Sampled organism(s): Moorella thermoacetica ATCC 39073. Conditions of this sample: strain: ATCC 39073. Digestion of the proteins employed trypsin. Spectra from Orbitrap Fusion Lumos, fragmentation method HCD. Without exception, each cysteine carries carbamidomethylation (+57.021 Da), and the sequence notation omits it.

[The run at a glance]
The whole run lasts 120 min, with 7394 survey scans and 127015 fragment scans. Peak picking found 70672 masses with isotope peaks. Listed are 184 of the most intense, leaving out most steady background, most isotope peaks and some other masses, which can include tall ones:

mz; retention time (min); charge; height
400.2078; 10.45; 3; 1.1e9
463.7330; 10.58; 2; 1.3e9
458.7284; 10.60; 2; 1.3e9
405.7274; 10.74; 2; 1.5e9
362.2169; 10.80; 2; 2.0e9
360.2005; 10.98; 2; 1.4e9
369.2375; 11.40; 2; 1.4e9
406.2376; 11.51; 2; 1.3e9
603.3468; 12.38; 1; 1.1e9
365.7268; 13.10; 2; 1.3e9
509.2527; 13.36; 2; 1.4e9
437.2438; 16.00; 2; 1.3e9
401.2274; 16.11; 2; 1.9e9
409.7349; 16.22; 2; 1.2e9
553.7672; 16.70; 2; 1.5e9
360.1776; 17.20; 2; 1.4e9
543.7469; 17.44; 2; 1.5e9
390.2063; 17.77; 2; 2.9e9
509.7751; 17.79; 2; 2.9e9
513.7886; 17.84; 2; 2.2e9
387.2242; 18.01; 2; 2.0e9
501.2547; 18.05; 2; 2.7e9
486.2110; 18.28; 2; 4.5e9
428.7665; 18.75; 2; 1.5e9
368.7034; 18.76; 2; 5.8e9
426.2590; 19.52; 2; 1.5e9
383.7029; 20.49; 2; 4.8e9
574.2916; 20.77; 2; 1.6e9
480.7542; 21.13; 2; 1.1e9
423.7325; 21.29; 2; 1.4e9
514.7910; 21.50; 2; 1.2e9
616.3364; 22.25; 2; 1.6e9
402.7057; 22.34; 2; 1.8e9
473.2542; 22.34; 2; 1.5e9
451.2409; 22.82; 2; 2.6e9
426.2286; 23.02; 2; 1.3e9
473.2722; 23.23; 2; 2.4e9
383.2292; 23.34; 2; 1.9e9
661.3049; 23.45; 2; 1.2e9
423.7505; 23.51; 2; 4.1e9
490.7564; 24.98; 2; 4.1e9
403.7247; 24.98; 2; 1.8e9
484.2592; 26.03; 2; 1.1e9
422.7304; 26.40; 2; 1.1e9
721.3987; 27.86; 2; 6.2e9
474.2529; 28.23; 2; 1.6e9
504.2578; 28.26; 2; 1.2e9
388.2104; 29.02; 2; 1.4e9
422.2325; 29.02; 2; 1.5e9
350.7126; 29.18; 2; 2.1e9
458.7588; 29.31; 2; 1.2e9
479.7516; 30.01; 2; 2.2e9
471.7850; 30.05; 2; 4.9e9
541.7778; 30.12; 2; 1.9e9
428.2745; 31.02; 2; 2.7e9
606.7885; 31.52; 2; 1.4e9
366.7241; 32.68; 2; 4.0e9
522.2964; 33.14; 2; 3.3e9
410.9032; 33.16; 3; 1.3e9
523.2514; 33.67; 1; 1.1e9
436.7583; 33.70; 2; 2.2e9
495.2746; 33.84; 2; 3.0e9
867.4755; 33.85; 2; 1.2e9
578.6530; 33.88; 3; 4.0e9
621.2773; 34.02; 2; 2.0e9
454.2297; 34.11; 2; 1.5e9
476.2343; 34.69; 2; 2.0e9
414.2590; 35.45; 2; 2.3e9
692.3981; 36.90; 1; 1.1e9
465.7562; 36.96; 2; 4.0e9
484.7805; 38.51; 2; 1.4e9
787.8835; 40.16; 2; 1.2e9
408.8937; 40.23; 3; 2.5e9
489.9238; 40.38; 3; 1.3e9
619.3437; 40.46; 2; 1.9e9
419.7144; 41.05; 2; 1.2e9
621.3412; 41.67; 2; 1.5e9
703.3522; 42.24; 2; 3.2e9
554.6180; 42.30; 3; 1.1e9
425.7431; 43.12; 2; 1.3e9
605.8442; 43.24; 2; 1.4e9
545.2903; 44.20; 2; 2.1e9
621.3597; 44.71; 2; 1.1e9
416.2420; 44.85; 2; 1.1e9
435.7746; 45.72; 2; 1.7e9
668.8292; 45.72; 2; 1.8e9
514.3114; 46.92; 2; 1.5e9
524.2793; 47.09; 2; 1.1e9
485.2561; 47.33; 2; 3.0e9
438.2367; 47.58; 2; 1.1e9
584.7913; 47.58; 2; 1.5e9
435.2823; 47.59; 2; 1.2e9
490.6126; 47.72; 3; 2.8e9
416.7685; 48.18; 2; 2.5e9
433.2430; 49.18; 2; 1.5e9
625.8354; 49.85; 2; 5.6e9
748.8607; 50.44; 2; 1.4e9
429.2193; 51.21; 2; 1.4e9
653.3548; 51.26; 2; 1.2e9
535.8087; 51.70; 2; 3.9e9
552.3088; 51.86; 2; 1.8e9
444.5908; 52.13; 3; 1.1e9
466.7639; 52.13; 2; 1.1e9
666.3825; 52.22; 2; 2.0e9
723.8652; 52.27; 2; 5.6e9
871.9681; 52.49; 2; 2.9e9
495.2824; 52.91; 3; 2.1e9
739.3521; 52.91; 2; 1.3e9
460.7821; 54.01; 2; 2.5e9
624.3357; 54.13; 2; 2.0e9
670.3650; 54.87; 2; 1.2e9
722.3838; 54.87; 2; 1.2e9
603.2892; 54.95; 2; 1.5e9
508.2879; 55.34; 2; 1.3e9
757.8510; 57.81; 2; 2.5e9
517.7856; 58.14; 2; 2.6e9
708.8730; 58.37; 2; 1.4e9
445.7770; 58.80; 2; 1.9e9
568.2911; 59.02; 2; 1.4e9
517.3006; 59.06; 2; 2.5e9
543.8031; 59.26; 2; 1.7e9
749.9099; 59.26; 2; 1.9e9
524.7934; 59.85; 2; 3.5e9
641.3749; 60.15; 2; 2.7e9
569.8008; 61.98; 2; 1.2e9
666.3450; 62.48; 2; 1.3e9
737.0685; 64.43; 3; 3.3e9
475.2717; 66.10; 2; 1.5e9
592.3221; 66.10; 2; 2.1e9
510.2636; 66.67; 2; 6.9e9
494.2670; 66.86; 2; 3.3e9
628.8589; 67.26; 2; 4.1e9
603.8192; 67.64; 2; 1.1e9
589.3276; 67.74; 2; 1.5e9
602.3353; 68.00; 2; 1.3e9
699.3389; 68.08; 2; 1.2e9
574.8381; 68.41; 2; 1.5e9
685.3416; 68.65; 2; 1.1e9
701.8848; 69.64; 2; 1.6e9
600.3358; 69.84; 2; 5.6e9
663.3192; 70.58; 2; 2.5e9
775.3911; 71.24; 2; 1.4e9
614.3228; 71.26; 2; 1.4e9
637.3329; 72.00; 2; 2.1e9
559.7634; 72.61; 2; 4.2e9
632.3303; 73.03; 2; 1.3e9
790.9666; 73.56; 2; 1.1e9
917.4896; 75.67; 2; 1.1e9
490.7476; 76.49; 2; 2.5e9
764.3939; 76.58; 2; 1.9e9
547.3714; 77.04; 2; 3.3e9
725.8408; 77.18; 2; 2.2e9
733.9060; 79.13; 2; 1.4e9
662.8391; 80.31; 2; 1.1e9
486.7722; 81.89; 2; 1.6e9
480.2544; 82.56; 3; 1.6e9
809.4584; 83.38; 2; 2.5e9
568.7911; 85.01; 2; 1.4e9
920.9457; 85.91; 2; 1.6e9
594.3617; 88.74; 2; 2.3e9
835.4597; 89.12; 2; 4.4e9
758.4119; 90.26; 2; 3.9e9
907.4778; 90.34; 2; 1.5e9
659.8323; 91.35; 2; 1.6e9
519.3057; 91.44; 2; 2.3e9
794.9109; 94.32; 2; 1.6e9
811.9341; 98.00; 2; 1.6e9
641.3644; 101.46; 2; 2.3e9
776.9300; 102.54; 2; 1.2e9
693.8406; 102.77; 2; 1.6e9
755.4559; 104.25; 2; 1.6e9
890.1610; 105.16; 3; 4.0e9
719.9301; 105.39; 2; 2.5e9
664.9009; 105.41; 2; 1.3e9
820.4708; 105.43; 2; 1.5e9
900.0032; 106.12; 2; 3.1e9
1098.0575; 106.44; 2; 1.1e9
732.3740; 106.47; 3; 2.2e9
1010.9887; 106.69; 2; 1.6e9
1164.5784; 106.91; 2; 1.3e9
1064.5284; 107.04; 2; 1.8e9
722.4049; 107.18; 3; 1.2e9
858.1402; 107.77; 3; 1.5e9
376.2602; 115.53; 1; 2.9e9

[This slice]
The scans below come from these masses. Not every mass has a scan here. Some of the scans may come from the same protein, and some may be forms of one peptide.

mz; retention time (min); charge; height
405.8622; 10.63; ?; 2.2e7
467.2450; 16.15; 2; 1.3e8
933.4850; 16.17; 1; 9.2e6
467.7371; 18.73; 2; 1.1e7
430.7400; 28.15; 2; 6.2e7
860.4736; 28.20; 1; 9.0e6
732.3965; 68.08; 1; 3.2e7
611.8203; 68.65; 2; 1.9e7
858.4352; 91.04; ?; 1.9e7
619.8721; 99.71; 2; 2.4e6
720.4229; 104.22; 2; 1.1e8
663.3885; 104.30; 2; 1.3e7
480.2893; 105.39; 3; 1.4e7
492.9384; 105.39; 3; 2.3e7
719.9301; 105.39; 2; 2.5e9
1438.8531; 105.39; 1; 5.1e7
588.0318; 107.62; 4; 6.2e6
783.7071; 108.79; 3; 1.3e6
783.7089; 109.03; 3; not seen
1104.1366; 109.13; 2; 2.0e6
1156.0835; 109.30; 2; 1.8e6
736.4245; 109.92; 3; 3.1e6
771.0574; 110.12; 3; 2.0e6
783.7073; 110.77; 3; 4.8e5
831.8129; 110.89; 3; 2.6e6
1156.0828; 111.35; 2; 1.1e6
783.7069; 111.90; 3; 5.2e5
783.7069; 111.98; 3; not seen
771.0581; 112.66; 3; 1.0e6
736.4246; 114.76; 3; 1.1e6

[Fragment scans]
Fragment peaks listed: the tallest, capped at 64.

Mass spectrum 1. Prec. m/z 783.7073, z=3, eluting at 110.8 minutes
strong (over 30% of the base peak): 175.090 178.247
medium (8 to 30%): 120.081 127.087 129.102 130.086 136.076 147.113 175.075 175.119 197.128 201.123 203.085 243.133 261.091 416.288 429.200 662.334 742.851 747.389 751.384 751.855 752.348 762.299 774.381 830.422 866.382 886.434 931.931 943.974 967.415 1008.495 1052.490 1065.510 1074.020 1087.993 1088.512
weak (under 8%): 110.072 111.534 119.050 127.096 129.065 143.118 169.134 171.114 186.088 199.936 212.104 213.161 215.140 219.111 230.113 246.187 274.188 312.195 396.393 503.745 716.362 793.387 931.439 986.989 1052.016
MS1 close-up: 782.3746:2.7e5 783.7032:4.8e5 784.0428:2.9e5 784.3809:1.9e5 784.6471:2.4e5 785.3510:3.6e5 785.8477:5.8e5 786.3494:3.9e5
Match: AMMEDIAILTGGTFLSEDLGVK with a calcium ion in place of two protons (+37.947 Da) (unlocalised)
Confidence: 40%
Alternative assignments: another sequence or form (prob. 60%)
Peak annotations: 175.090 [a2], 1074.020 [y20++], 120.081 [imm(F)], 203.085 [b2], 416.288 [y4], 129.102 [y1-H2O], 943.974 [y18++], 147.113 [y1], 1065.510 [y20-NH3++], 1008.495 [y19++], 130.086 [y1-NH3], 747.389 [y7]

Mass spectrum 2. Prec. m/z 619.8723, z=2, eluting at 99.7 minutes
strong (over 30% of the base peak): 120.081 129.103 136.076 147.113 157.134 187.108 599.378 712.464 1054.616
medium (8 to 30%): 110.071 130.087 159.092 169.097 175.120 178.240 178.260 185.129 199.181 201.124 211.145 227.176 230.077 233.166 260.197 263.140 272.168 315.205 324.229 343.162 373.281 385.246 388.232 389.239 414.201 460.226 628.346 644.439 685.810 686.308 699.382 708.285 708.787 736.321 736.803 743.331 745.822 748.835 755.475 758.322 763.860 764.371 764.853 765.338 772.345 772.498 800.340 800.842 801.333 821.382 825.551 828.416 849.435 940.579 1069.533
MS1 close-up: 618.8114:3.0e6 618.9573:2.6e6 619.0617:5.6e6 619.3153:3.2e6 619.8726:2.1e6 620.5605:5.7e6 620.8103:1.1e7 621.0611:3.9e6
Match: AINDLLPLLEK
Confidence: 98%
Peak annotations: 157.134 [a2], 599.378 [y5], 147.113 [y1], 1054.616 [y9], 129.103 [y1-H2O], 712.464 [y6], 185.129 [b2], 130.087 [y1-NH3], 343.162 [int IND], 825.551 [y7], 940.579 [y8], 389.239 [y3], 414.201 [b4], 324.229 [int LLP]

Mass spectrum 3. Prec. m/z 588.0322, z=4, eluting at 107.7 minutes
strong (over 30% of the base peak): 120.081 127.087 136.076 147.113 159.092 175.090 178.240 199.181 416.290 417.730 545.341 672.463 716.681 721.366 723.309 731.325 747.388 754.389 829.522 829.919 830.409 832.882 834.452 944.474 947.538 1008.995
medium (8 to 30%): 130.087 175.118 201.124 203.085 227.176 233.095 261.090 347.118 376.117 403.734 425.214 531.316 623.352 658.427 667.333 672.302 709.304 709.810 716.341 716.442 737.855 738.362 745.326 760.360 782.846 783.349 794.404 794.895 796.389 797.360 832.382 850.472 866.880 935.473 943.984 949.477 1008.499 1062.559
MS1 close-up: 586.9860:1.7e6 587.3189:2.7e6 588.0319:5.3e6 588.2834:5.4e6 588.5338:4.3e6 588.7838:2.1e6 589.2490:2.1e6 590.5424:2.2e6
Match: AMMEDIAILTGGTFLSEDLGVK, carrying a calcium ion in place of two protons (+37.947 Da) at an undetermined site
Confidence: 40%
Alternative assignments: another sequence or form (prob. 60%)
Peak annotations: 175.090 [a2], 120.081 [imm(F)], 416.290 [y4], 1008.995 [y19++ iso1], 147.113 [y1], 829.919 [y16++], 1008.499 [y19++], 376.117 [int MED], 531.316 [y5], 738.362 [y14++ iso1], 943.984 [y18++], 737.855 [y14++], 203.085 [b2], 130.087 [y1-NH3], 794.404 [y15++], 935.473 [y18-NH3++]

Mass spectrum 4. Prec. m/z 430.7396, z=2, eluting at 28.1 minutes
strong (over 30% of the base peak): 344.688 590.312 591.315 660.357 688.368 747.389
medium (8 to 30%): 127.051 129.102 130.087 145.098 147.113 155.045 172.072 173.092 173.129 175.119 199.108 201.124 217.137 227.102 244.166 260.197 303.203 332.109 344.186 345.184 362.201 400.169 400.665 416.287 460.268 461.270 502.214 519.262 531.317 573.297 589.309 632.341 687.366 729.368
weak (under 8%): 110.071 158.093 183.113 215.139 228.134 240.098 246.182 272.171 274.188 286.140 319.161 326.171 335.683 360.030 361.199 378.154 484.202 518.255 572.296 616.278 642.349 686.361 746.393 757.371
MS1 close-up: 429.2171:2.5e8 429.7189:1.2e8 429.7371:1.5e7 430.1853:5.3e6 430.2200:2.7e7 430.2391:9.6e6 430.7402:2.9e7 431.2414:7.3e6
Match: LSEDLGVK
Confidence: 99%
Peak annotations: 747.389 [y7], 660.357 [y6], 416.287 [y4], 201.124 [b2], 173.129 [a2], 303.203 [y3], 147.113 [y1], 531.317 [y5], 129.102 [y1-H2O], 332.109 [int SED], 130.087 [y1-NH3], 246.182 [y2], 642.349 [y6-H2O], 183.113 [b2-H2O], 286.140 [int DLG]

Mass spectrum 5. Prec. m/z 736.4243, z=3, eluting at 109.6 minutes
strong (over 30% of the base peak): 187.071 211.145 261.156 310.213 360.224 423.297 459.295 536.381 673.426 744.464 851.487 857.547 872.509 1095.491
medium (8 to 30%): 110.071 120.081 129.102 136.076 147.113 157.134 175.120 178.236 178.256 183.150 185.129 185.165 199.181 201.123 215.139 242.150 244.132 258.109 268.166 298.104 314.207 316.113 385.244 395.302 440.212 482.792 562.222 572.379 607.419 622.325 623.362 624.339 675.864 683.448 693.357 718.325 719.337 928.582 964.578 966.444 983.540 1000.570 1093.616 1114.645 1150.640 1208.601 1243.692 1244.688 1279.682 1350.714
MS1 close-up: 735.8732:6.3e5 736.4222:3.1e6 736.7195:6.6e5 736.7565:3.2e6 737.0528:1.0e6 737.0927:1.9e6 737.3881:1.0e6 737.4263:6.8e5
Match: PLVIIAEDIEGEALATLVVNK
Confidence: 99%
Peak annotations: 851.487 [b8], 744.464 [y7], 423.297 [b4], 310.213 [b3], 261.156 [y2], 673.426 [y6], 536.381 [b5], 857.547 [y8], 360.224 [y3], 187.071 [int EG], 211.145 [b2], 459.295 [y4], 607.419 [b6], 964.578 [b9], 572.379 [y5], 129.102 [y1-H2O], 1114.645 [y11], 928.582 [y9], 147.113 [y1], 316.113 [int AED], 1093.616 [b10], 215.139 [int TL], 157.134 [int IA-CO], 183.150 [a2], 385.244 [int ATLV], 298.104 [int AED-H2O], 395.302 [a4], 1279.682 [b12], 258.109 [int GEA], 1150.640 [b11], 1244.688 [y12 iso1], 1350.714 [b13], 1243.692 [y12], 314.207 [int TLV], 244.132 [y2-NH3], 185.129 [int IA]

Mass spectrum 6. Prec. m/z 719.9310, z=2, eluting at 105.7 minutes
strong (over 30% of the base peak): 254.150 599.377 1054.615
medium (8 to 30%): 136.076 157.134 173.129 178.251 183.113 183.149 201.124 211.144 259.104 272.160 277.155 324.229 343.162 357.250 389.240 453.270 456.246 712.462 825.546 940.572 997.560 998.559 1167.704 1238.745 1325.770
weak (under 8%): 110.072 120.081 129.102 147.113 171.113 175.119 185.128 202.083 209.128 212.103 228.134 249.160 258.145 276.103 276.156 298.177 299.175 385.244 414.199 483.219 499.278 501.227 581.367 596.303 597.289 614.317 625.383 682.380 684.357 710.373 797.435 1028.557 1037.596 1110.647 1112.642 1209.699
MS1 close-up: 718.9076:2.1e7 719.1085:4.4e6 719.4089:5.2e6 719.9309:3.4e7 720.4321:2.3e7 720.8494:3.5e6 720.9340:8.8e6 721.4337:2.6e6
Against scan 2, this peptide measures about 200.12 Da heavier. Shared peaks include scan 2's y1, y3, y5, y6, y7, y8 and y9. Moved by the same mass: scan 2's b2 to 385.244 (b4 here), b4 to 614.317 (b6 here).
Match: ISAINDLLPLLEK
Confidence: 99%
Peak annotations: 599.377 [y5], 1054.615 [y9], 254.150 [b3-H2O], 712.462 [y6], 183.113 [b2-H2O], 940.572 [y8], 343.162 [int IND], 201.124 [b2], 272.160 [b3], 825.546 [y7], 157.134 [int AI-CO], 183.149 [int LP-CO], 1167.704 [y10], 453.270 [int PLLE], 211.144 [int LP], 389.240 [y3], 1325.770 [y12], 357.250 [a4], 456.246 [int INDL], 173.129 [a2], 324.229 [int LLP], 1238.745 [y11], 276.156 [y2], 597.289 [b6-NH3], 147.113 [y1], 258.145 [y2-H2O], 1037.596 [y9-NH3], 614.317 [b6], 228.134 [int IN], 581.367 [y5-H2O], 596.303 [b6-H2O], 129.102 [y1-H2O], 185.128 [int AI], 414.199 [int AIND], 385.244 [b4], 710.373 [b7-NH3]

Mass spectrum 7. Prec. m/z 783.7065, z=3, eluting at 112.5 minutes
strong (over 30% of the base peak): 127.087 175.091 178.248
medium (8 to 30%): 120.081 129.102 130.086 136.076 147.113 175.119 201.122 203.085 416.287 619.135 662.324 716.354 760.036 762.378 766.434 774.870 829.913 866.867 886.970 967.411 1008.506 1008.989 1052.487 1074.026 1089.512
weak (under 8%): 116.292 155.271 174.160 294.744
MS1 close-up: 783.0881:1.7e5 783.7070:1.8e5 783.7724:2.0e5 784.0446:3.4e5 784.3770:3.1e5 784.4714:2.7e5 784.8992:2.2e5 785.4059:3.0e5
Match: AMMEDIAILTGGTFLSEDLGVK with a calcium ion in place of two protons (+37.947 Da); the site is not settled
Confidence: 40%
Alternative assignments: another sequence or form (prob. 60%)
Peak annotations: 175.091 [a2], 120.081 [imm(F)], 416.287 [y4], 1074.026 [y20++], 147.113 [y1], 1008.506 [y19++], 129.102 [y1-H2O], 1089.512 [b10], 203.085 [b2], 130.086 [y1-NH3], 829.913 [y16++]

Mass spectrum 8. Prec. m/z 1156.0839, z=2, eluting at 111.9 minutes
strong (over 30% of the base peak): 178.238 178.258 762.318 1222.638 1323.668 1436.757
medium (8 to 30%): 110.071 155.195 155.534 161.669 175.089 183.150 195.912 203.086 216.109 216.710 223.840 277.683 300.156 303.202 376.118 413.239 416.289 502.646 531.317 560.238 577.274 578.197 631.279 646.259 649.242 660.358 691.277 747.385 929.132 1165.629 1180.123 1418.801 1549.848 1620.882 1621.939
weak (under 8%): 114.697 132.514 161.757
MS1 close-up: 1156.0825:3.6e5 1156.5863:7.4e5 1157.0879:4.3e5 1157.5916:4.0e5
Against scan 4, this peptide measures about 1450.69 Da heavier. Shared peaks include scan 4's y3, y4, y5, y6 and y7.
Match: AMMEDIAILTGGTFLSEDLGVK
Confidence: 99%
Peak annotations: 1323.668 [y13], 1436.757 [y14], 1222.638 [y12], 762.318 [b7], 376.118 [int MED], 578.197 [b5], 747.385 [y7], 1549.848 [y15], 416.289 [y4], 691.277 [b6], 1620.882 [y16], 1165.629 [y11], 531.317 [y5], 300.156 [int DIA], 660.358 [y6], 175.089 [a2], 303.202 [y3], 203.086 [b2], 413.239 [int DIAI]

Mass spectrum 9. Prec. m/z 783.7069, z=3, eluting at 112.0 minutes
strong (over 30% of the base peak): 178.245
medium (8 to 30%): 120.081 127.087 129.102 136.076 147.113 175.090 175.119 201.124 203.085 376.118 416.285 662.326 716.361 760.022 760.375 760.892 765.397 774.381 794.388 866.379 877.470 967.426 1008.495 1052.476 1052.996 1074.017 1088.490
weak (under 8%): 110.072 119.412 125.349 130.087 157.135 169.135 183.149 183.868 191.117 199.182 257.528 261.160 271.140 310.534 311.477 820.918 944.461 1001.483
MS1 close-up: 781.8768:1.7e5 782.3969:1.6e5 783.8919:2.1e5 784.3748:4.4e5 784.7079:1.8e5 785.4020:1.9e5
Match: AMMEDIAILTGGTFLSEDLGVK with a calcium ion in place of two protons (+37.947 Da); the site is not settled
Confidence: 40%
Alternative assignments: another sequence or form (prob. 60%)
Peak annotations: 175.090 [a2], 1074.017 [y20++], 120.081 [imm(F)], 129.102 [y1-H2O], 416.285 [y4], 1008.495 [y19++], 147.113 [y1], 760.022 [y21+++], 203.085 [b2], 376.118 [int MED], 820.918 [y16-H2O++], 130.087 [y1-NH3]

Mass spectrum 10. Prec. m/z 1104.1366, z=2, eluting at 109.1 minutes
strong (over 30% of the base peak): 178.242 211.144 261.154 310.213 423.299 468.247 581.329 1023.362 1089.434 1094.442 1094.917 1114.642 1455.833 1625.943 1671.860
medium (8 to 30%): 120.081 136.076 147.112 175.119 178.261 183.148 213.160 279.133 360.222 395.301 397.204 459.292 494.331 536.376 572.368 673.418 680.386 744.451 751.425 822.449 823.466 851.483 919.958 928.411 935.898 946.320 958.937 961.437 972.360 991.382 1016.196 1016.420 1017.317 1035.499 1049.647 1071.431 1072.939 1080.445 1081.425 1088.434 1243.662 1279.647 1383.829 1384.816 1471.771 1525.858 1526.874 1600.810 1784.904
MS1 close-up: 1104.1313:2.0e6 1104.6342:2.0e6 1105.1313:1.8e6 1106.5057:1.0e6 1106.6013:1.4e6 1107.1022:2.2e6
Same neutral mass as scan 5, at another charge. Shared peaks include scan 5's y1, y2, y3, y4, y5, y6, y7 and y11.
Match: PLVIIAEDIEGEALATLVVNK
Confidence: 99%
Peak annotations: 310.213 [b3], 211.144 [b2], 423.299 [b4], 1671.860 [y16], 261.154 [y2], 1114.642 [y11], 183.148 [a2], 536.376 [b5], 1243.662 [y12], 1471.771 [y14], 395.301 [a4], 744.451 [y7], 851.483 [b8], 147.112 [y1], 673.418 [y6], 459.292 [y4], 1600.810 [y15], 360.222 [y3], 572.368 [y5], 1279.647 [b12]

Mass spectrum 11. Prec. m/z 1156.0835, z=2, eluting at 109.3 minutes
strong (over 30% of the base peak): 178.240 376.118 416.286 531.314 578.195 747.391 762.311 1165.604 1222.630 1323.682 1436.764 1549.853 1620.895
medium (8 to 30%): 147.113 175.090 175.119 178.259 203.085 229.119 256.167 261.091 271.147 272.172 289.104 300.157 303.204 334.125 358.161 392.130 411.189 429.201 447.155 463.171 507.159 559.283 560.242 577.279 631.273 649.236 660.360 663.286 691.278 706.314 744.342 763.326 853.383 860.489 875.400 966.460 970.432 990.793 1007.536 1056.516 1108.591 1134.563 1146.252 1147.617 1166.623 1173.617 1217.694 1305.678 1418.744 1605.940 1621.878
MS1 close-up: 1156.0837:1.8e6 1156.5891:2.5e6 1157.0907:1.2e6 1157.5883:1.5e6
The same precursor as scan 8, but 3 min earlier. The peaks in common include that scan's y6, y7, y11, y12, y13, y14, y15 and y16.
Match: AMMEDIAILTGGTFLSEDLGVK
Confidence: 99%
Peak annotations: 1436.764 [y14], 1323.682 [y13], 1222.630 [y12], 762.311 [b7], 376.118 [int MED], 747.391 [y7], 416.286 [y4], 1165.604 [y11], 1620.895 [y16], 1549.853 [y15], 578.195 [b5], 531.314 [y5], 691.278 [b6], 300.157 [int DIA], 507.159 [int MMED], 1007.536 [y9], 303.204 [y3], 429.201 [int EDIA], 660.360 [y6], 175.090 [a2], 875.400 [b8], 1147.617 [y11-H2O], 261.091 [int ME], 203.085 [b2], 1108.591 [y10], 1418.744 [y14-H2O], 147.113 [y1], 358.161 [int EDI], 334.125 [b3], 1305.678 [y13-H2O], 229.119 [int DI], 392.130 [int MME], 663.286 [a6], 463.171 [b4]

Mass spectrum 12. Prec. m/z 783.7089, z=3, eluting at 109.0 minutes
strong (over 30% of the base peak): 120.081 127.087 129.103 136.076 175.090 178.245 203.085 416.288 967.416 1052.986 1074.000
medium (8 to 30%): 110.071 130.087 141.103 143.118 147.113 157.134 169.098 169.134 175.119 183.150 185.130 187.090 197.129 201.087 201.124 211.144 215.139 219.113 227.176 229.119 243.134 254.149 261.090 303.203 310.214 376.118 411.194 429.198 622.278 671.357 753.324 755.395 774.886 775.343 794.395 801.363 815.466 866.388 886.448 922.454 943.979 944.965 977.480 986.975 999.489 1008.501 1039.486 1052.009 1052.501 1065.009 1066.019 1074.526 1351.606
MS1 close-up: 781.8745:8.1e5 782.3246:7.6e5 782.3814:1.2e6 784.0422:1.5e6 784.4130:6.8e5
Match: AMMEDIAILTGGTFLSEDLGVK with a potassium ion in place of a proton (+37.956 Da); the site is not settled
Confidence: 40%
Alternative assignments: another sequence or form (prob. 60%)
Peak annotations: 175.090 [a2], 120.081 [imm(F)], 416.288 [y4], 203.085 [b2], 129.103 [y1-H2O], 147.113 [y1], 130.087 [y1-NH3], 1008.501 [y19++], 943.979 [y18++], 303.203 [y3], 429.198 [int EDIA], 376.118 [int MED], 1065.009 [y20-H2O++], 622.278 [y12-NH3++], 999.489 [y19-H2O++]

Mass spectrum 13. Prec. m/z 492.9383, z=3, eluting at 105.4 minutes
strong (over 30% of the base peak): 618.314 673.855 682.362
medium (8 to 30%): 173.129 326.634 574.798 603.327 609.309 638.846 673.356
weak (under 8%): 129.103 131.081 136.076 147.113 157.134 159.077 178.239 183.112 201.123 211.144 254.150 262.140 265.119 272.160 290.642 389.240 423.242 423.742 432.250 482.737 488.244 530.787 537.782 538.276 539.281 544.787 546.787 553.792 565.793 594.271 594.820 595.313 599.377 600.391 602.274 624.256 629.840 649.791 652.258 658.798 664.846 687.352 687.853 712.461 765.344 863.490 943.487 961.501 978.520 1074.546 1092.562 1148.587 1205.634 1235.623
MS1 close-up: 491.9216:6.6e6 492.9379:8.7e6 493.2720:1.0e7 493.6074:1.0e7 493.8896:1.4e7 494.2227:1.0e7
Compared with scan 6, the neutral mass is about 37.95 Da heavier. Recurring here: that scan's b2, b3, y1, y3, y5 and y6. Shifted by that mass: that scan's b6 to 652.258, y8 to 978.520, y9 to 1092.562.
Match: ISAINDLLPLLEK and a calcium ion in place of two protons (+37.947 Da), position not fixed by the fragments
Confidence: 90%
Peak annotations: 682.362 [y12++], 673.855 [y12-H2O++ iso1], 673.356 [y12-H2O++], 638.846 [y11++], 173.129 [a2], 603.327 [y10++], 599.377 [y5], 629.840 [y11-H2O++], 1092.562 [y9], 201.123 [b2], 546.787 [y9++], 765.344 [b7], 129.103 [y1-H2O], 147.113 [y1], 652.258 [b6], 961.501 [y8-NH3], 978.520 [y8], 211.144 [int LP], 389.240 [y3], 131.081 [int SA-CO], 538.276 [y9-NH3++], 183.112 [b2-H2O], 1074.546 [y9-H2O], 272.160 [b3], 159.077 [int SA], 712.461 [y6], 537.782 [y9-H2O++], 254.150 [b3-H2O]

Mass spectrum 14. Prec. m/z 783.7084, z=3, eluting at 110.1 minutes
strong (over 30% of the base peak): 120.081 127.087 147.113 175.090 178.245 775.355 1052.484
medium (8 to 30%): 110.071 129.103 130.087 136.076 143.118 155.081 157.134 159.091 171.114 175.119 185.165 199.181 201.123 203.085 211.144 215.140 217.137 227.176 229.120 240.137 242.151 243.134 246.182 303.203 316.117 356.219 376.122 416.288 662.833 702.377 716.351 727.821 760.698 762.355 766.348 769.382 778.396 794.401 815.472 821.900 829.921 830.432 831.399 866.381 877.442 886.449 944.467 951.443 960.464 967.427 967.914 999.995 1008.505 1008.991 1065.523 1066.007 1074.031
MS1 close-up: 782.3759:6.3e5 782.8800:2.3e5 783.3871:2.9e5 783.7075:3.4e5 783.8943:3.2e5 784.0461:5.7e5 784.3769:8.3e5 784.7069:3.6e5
Match: AMMEDIAILTGGTFLSEDLGVK, carrying a potassium ion in place of a proton (+37.956 Da) at an undetermined site
Confidence: 40%
Alternative assignments: another sequence or form (prob. 60%)
Peak annotations: 175.090 [a2], 120.081 [imm(F)], 147.113 [y1], 416.288 [y4], 203.085 [b2], 829.921 [y16++], 1074.031 [y20++], 129.103 [y1-H2O], 130.087 [y1-NH3], 1008.505 [y19++], 999.995 [y19-NH3++], 716.351 [y20+++], 794.401 [y15++], 1065.523 [y20-NH3++], 303.203 [y3], 246.182 [y2], 316.117 [b3-H2O]

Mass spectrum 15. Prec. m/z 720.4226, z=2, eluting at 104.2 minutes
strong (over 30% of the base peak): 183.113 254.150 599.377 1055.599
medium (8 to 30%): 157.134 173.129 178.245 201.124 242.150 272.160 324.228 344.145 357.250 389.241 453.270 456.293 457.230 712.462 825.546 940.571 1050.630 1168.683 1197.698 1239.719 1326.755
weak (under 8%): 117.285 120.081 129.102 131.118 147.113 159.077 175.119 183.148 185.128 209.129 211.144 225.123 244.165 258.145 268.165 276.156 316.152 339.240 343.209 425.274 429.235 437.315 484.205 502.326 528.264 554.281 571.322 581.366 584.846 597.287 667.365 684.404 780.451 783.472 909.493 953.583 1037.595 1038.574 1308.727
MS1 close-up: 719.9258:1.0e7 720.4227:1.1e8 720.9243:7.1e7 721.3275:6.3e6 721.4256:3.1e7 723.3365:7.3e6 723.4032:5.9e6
Against scan 6, the neutral mass is about 0.98 Da heavier. Shared peaks include that scan's b3, y1, y2, y3, y5, y6, y7 and y8. Moved by the same mass: scan 6's y9 to 1055.599, y10 to 1168.683, y11 to 1239.719, y12 to 1326.755.
Match: ISAIN[+0.9840]DLLPLLEK
Confidence: 99%
Peak annotations: 1055.599 [y9], 599.377 [y5], 254.150 [b3-H2O], 183.113 [b2-H2O], 272.160 [b3], 157.134 [int AI-CO], 825.546 [y7], 1168.683 [y10], 344.145 [int IN[+0.9840]D], 712.462 [y6], 453.270 [int PLLE], 201.124 [b2], 389.241 [y3], 1326.755 [y12], 173.129 [a2], 940.571 [y8], 324.228 [int LLP], 1239.719 [y11], 457.230 [int IN[+0.9840]DL], 211.144 [int LP], 276.156 [y2], 258.145 [y2-H2O], 185.128 [int AI], 581.366 [y5-H2O], 584.846 [y10++], 1037.595 [y9-H2O], 183.148 [int LP-CO], 147.113 [y1], 597.287 [b6-H2O], 502.326 [y4], 244.165 [a3], 159.077 [int SA], 1038.574 [y9-NH3], 437.315 [int LLPL], 129.102 [y1-H2O]

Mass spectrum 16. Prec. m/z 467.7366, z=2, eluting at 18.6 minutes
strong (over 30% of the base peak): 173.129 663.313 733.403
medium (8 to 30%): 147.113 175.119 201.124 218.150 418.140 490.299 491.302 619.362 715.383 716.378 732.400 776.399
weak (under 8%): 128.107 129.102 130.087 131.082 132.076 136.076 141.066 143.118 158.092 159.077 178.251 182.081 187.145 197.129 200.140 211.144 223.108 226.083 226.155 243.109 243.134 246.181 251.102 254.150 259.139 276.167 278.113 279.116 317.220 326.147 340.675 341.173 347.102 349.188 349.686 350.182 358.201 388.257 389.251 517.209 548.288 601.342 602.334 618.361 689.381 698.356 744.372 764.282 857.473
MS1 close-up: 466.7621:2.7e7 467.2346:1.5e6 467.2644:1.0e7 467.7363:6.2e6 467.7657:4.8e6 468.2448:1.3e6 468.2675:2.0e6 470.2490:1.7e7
Match: GTLN[+0.9840]CAAVK
Confidence: 99%
Peak annotations: 663.313 [y6], 776.399 [y7], 147.113 [y1], 129.102 [y1-H2O], 548.288 [y5], 131.082 [a2], 388.257 [y4], 130.087 [y1-NH3], 159.077 [b2], 246.181 [y2], 317.220 [y3], 254.150 [b3-H2O], 141.066 [b2-H2O]

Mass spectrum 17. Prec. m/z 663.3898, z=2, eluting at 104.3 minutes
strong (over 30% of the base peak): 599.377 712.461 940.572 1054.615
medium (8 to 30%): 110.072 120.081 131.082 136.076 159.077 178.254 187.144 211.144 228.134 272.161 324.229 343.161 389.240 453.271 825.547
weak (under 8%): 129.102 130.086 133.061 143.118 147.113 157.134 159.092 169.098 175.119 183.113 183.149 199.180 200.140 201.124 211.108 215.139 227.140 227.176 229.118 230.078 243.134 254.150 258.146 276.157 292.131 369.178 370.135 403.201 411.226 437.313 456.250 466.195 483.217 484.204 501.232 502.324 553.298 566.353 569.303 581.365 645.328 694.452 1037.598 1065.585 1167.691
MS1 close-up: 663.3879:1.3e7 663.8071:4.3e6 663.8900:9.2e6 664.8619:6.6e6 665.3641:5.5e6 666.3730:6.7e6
Relative to scan 2, the neutral mass is about 87.04 Da heavier. The peaks in common include that scan's y1, y3, y5, y6, y7, y8 and y9. Shifted by that mass: scan 2's b2 to 272.161 (b3 here), b4 to 501.232 (b5 here).
Match: SAINDLLPLLEK
Confidence: 99%
Peak annotations: 599.377 [y5], 1054.615 [y9], 712.461 [y6], 940.572 [y8], 343.161 [int IND], 825.547 [y7], 131.082 [a2], 389.240 [y3], 159.077 [b2], 453.271 [int PLLE], 324.229 [int LLP], 228.134 [int IN], 211.144 [int LP], 272.161 [b3], 1167.691 [y10], 183.149 [int LP-CO], 484.204 [b5-NH3], 147.113 [y1], 258.146 [y2-H2O], 254.150 [b3-H2O], 501.232 [b5], 276.157 [y2], 129.102 [y1-H2O], 215.139 [int LE-CO], 483.217 [b5-H2O], 1037.598 [y9-NH3], 230.078 [int ND], 229.118 [int DL], 581.365 [y5-H2O], 201.124 [int DL-CO], 130.086 [y1-NH3], 502.324 [y4], 200.140 [int IN-CO], 437.313 [int LLPL], 199.180 [int LL-CO], 694.452 [y6-H2O], 369.178 [b4-NH3], 243.134 [int LE], 227.176 [int LL]

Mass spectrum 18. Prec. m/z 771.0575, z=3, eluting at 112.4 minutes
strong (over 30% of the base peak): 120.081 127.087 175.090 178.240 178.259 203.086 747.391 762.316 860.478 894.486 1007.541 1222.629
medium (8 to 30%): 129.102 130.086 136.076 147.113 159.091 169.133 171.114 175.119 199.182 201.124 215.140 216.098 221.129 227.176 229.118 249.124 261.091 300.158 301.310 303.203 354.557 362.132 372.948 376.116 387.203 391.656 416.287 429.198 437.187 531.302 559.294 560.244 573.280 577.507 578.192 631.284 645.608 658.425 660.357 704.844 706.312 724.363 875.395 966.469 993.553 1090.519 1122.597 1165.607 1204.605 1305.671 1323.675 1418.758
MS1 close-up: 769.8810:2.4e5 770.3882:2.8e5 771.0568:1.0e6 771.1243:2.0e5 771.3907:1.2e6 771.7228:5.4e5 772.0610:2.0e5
The same neutral mass as scan 11, in a different charge state, but 3 min later. Shared peaks include scan 11's y3, y4, y6, y7, y9, y11, y12 and y13.
Match: AMMEDIAILTGGTFLSEDLGVK
Confidence: 99%
Peak annotations: 747.391 [y7], 120.081 [imm(F)], 860.478 [y8], 175.090 [a2], 762.316 [b7], 1222.629 [y12], 203.086 [b2], 1007.541 [y9], 1305.671 [y13-H2O], 416.287 [y4], 1323.675 [y13], 376.116 [int MED], 129.102 [y1-H2O], 1204.605 [y12-H2O], 300.158 [int DIA], 303.203 [y3], 261.091 [int ME], 201.124 [int LS], 1418.758 [y14-H2O], 660.357 [y6], 875.395 [b8], 249.124 [int TF], 429.198 [int EDIA], 147.113 [y1], 1165.607 [y11], 130.086 [y1-NH3], 229.118 [int DI], 578.192 [b5], 221.129 [int TF-CO], 215.140 [int LT], 216.098 [int TGG], 199.182 [int IL-CO], 227.176 [int IL], 171.114 [int LG]

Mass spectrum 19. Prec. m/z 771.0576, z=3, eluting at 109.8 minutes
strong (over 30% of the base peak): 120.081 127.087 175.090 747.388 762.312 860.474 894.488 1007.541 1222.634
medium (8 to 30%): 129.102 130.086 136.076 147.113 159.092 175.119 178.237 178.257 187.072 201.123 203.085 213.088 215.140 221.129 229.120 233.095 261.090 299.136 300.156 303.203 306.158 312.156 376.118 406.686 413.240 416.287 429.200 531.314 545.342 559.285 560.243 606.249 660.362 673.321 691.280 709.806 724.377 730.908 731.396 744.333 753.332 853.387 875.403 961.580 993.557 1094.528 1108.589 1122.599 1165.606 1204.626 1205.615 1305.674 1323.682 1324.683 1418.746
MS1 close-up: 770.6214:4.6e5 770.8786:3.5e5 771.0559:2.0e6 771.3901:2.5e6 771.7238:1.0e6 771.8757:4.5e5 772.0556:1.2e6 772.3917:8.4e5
The same precursor as scan 18, but 3 min earlier. Recurring here: that scan's y4, y6, y7, y8, y9, y11, y12 and y13.
Match: AMMEDIAILTGGTFLSEDLGVK
Confidence: 99%
Peak annotations: 747.388 [y7], 860.474 [y8], 175.090 [a2], 120.081 [imm(F)], 1222.634 [y12], 762.312 [b7], 1007.541 [y9], 203.085 [b2], 376.118 [int MED], 416.287 [y4], 660.362 [y6], 1305.674 [y13-H2O], 303.203 [y3], 875.403 [b8], 531.314 [y5], 1324.683 [y13 iso1], 1323.682 [y13], 147.113 [y1], 1165.606 [y11], 300.156 [int DIA], 1418.746 [y14-H2O], 201.123 [int LS], 215.140 [int LT], 261.090 [int ME], 1204.626 [y12-H2O], 691.280 [b6], 429.200 [int EDIA], 129.102 [y1-H2O], 1205.615 [y12-NH3], 229.120 [int DI], 413.240 [int DIAI], 1108.589 [y10], 233.095 [int ME-CO], 130.086 [y1-NH3]

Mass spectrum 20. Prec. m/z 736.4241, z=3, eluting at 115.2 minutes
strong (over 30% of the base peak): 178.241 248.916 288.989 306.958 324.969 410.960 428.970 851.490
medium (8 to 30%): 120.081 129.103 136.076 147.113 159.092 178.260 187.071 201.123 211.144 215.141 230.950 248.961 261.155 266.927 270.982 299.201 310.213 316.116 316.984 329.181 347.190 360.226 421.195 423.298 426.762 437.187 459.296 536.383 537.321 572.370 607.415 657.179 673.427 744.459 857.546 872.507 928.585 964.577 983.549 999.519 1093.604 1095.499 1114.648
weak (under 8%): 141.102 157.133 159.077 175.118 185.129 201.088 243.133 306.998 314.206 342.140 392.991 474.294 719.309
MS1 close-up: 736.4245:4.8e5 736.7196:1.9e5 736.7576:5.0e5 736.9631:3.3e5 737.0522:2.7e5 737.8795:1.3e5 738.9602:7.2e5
Same precursor as scan 5, but 6 min later. The peaks in common include that scan's y3, y4, y5, y6, y7, y8, y9 and y11.
Match: PLVIIAEDIEGEALATLVVNK
Confidence: 99%
Peak annotations: 851.490 [b8], 310.213 [b3], 744.459 [y7], 423.298 [b4], 261.155 [y2], 673.427 [y6], 360.226 [y3], 857.546 [y8], 459.296 [y4], 536.383 [b5], 211.144 [b2], 129.103 [y1-H2O], 572.370 [y5], 928.585 [y9], 147.113 [y1], 964.577 [b9], 607.415 [b6], 316.116 [int AED], 1114.648 [y11], 1093.604 [b10], 314.206 [int TLV]

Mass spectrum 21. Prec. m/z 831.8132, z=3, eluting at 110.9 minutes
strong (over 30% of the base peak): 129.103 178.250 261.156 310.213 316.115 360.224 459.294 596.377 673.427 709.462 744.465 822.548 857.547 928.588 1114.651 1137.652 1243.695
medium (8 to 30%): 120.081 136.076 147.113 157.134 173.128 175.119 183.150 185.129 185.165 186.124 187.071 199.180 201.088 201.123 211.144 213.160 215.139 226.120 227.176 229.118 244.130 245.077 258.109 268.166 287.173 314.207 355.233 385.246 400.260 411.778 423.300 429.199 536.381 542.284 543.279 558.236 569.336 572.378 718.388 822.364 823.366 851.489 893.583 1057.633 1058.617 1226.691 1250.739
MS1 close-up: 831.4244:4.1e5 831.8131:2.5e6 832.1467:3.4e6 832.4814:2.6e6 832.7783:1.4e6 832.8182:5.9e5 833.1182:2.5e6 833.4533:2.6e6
Compared with scan 10, the neutral mass is about 286.16 Da heavier. Shared peaks include that scan's y1, y2, y3, y4, y5, y6, y7 and y11. Moved by the same mass: that scan's b3 to 596.377 (b6 here), b4 to 709.462 (b7 here), b5 to 822.548 (b8 here), b8 to 1137.652 (b11 here).
Match: TGKPLVIIAEDIEGEALATLVVNK
Confidence: 99%
Peak annotations: 709.462 [b7], 744.465 [y7], 1137.652 [b11], 1114.651 [y11], 596.377 [b6], 360.224 [y3], 261.156 [y2], 673.427 [y6], 822.548 [b8], 857.547 [y8], 459.294 [y4], 1243.695 [y12], 129.103 [y1-H2O], 928.588 [y9], 316.115 [int AED], 310.213 [int PLV], 429.199 [int IAED], 201.088 [int AE], 411.778 [b8++], 423.300 [int PLVI], 201.123 [int DI-CO], 893.583 [b9], 147.113 [y1], 185.129 [int IA], 569.336 [b11++], 572.378 [y5], 287.173 [b3], 1250.739 [b12], 385.246 [int ATLV], 227.176 [int II], 215.139 [int TL], 536.381 [int PLVII], 186.124 [int GK], 258.109 [int GEA], 1057.633 [y10], 211.144 [int PL], 244.130 [y2-NH3], 314.207 [int TLV], 187.071 [int EG], 183.150 [int PL-CO], 355.233 [b7++], 213.160 [int LV], 157.134 [int IA-CO], 185.165 [int LV-CO], 245.077 [int ED], 199.180 [int II-CO], 229.118 [int DI]

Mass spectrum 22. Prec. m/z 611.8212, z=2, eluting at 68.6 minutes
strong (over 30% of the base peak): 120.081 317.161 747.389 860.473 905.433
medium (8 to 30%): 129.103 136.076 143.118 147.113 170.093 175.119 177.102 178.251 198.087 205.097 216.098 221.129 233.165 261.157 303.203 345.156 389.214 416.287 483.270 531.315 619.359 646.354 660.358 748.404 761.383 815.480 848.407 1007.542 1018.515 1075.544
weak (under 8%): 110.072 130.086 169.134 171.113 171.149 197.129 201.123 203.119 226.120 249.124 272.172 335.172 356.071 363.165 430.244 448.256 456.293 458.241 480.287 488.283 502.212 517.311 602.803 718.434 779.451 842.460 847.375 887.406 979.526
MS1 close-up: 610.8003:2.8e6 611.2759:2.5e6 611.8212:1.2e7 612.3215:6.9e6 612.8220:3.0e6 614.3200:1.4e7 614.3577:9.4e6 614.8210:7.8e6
Relative to scan 4, the neutral mass is about 362.16 Da heavier. Recurring here: scan 4's y1, y3, y4, y5, y6 and y7.
Match: GGTFLSEDLGVK
Confidence: 99%
Peak annotations: 747.389 [y7], 860.473 [y8], 120.081 [imm(F)], 1007.542 [y9], 416.287 [y4], 660.358 [y6], 303.203 [y3], 345.156 [b4-H2O], 129.103 [y1-H2O], 216.098 [b3], 221.129 [int TF-CO], 147.113 [y1], 198.087 [b3-H2O], 143.118 [int LG-CO], 531.315 [y5], 458.241 [b5-H2O], 335.172 [a4], 171.113 [int LG], 249.124 [int TF], 842.460 [y8-H2O], 130.086 [y1-NH3], 363.165 [b4], 201.123 [int LS]

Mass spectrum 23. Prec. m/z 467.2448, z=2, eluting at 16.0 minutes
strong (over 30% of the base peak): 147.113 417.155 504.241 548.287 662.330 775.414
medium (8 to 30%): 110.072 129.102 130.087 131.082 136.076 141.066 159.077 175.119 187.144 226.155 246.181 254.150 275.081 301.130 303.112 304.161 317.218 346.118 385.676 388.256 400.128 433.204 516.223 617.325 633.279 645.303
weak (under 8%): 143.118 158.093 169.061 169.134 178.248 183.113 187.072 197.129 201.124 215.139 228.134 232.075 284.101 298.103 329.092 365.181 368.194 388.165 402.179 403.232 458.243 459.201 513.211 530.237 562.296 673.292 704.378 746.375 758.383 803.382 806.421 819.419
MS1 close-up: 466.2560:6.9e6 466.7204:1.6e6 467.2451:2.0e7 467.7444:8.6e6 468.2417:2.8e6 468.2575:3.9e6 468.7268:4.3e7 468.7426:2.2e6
Against scan 16, the neutral mass is about 0.98 Da lighter. The peaks in common include that scan's b2, y1, y2, y3, y4 and y5. Moved by the same mass: scan 16's y6 to 662.330, y7 to 775.414.
Match: GTLNCAAVK
Confidence: 99%
Peak annotations: 662.330 [y6], 775.414 [y7], 548.287 [y5], 147.113 [y1], 417.155 [int NCAA], 131.082 [a2], 129.102 [y1-H2O], 130.087 [y1-NH3], 346.118 [int NCA], 303.112 [int CAA], 159.077 [b2], 317.218 [y3], 254.150 [b3-H2O], 645.303 [y6-NH3], 388.256 [y4], 246.181 [y2], 187.144 [int TL-CO], 275.081 [int NC], 141.066 [b2-H2O], 228.134 [int LN], 458.243 [precursor-H2O++], 402.179 [int CAAV], 197.129 [int TL-H2O], 232.075 [int CA], 368.194 [b4-H2O], 215.139 [int TL], 388.165 [int LNC], 459.201 [int LNCA], 758.383 [y7-NH3]

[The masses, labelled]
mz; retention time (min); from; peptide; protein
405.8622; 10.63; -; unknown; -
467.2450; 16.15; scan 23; GTLNCAAVK; groEL1
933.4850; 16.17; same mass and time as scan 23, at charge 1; GTLNCAAVK; groEL1
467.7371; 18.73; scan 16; GTLN[+0.9840]CAAVK; groEL1
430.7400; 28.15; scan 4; LSEDLGVK; groEL1
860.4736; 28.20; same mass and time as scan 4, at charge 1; LSEDLGVK; groEL1
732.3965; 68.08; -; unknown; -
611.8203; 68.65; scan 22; GGTFLSEDLGVK; groEL1
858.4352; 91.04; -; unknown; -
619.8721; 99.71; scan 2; AINDLLPLLEK; groEL1
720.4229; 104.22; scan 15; ISAIN[+0.9840]DLLPLLEK; groEL1
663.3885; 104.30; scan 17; SAINDLLPLLEK; groEL1
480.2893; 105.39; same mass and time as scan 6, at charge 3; ISAINDLLPLLEK; groEL1
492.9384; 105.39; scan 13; ISAINDLLPLLEK + a calcium ion in place of two protons (+37.947 Da) (site open); groEL1
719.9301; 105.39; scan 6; ISAINDLLPLLEK; groEL1
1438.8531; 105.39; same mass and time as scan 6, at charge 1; ISAINDLLPLLEK; groEL1
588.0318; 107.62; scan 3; AMMEDIAILTGGTFLSEDLGVK and a calcium ion in place of two protons (+37.947 Da), position not fixed by the fragments (only a guess); groEL1, if the peptide is right
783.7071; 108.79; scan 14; AMMEDIAILTGGTFLSEDLGVK and a potassium ion in place of a proton (+37.956 Da), position not fixed by the fragments (only a guess); groEL1, if the peptide is right
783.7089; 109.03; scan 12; AMMEDIAILTGGTFLSEDLGVK, carrying a potassium ion in place of a proton (+37.956 Da) at an undetermined site (only a guess); groEL1, if the peptide is right
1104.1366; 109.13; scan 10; PLVIIAEDIEGEALATLVVNK; groEL1
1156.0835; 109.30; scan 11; AMMEDIAILTGGTFLSEDLGVK; groEL1
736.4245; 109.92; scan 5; PLVIIAEDIEGEALATLVVNK; groEL1
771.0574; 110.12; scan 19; AMMEDIAILTGGTFLSEDLGVK; groEL1
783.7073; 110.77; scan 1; AMMEDIAILTGGTFLSEDLGVK, carrying a calcium ion in place of two protons (+37.947 Da) at an undetermined site (only a guess); groEL1, if the peptide is right
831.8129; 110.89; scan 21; TGKPLVIIAEDIEGEALATLVVNK; groEL1
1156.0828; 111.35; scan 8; AMMEDIAILTGGTFLSEDLGVK; groEL1
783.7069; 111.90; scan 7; AMMEDIAILTGGTFLSEDLGVK + a calcium ion in place of two protons (+37.947 Da) (site open) (only a guess); groEL1, if the peptide is right
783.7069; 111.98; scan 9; AMMEDIAILTGGTFLSEDLGVK + a calcium ion in place of two protons (+37.947 Da) (site open) (only a guess); groEL1, if the peptide is right
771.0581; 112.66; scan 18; AMMEDIAILTGGTFLSEDLGVK; groEL1
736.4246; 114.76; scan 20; PLVIIAEDIEGEALATLVVNK; groEL1

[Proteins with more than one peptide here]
- Scans 2, 4, 5, 6, 8, 10, 11, 13, 15, 16, 17, 18, 19, 20, 21, 22 and 23: 9 peptides of Chaperonin GroEL 1 (groEL1, Q2RL13). These scans cover residues 226-238, 242-265, 268-276 and 286-307 of its 539 residues. Scans 1, 3, 7, 9, 12 and 14 may belong here too.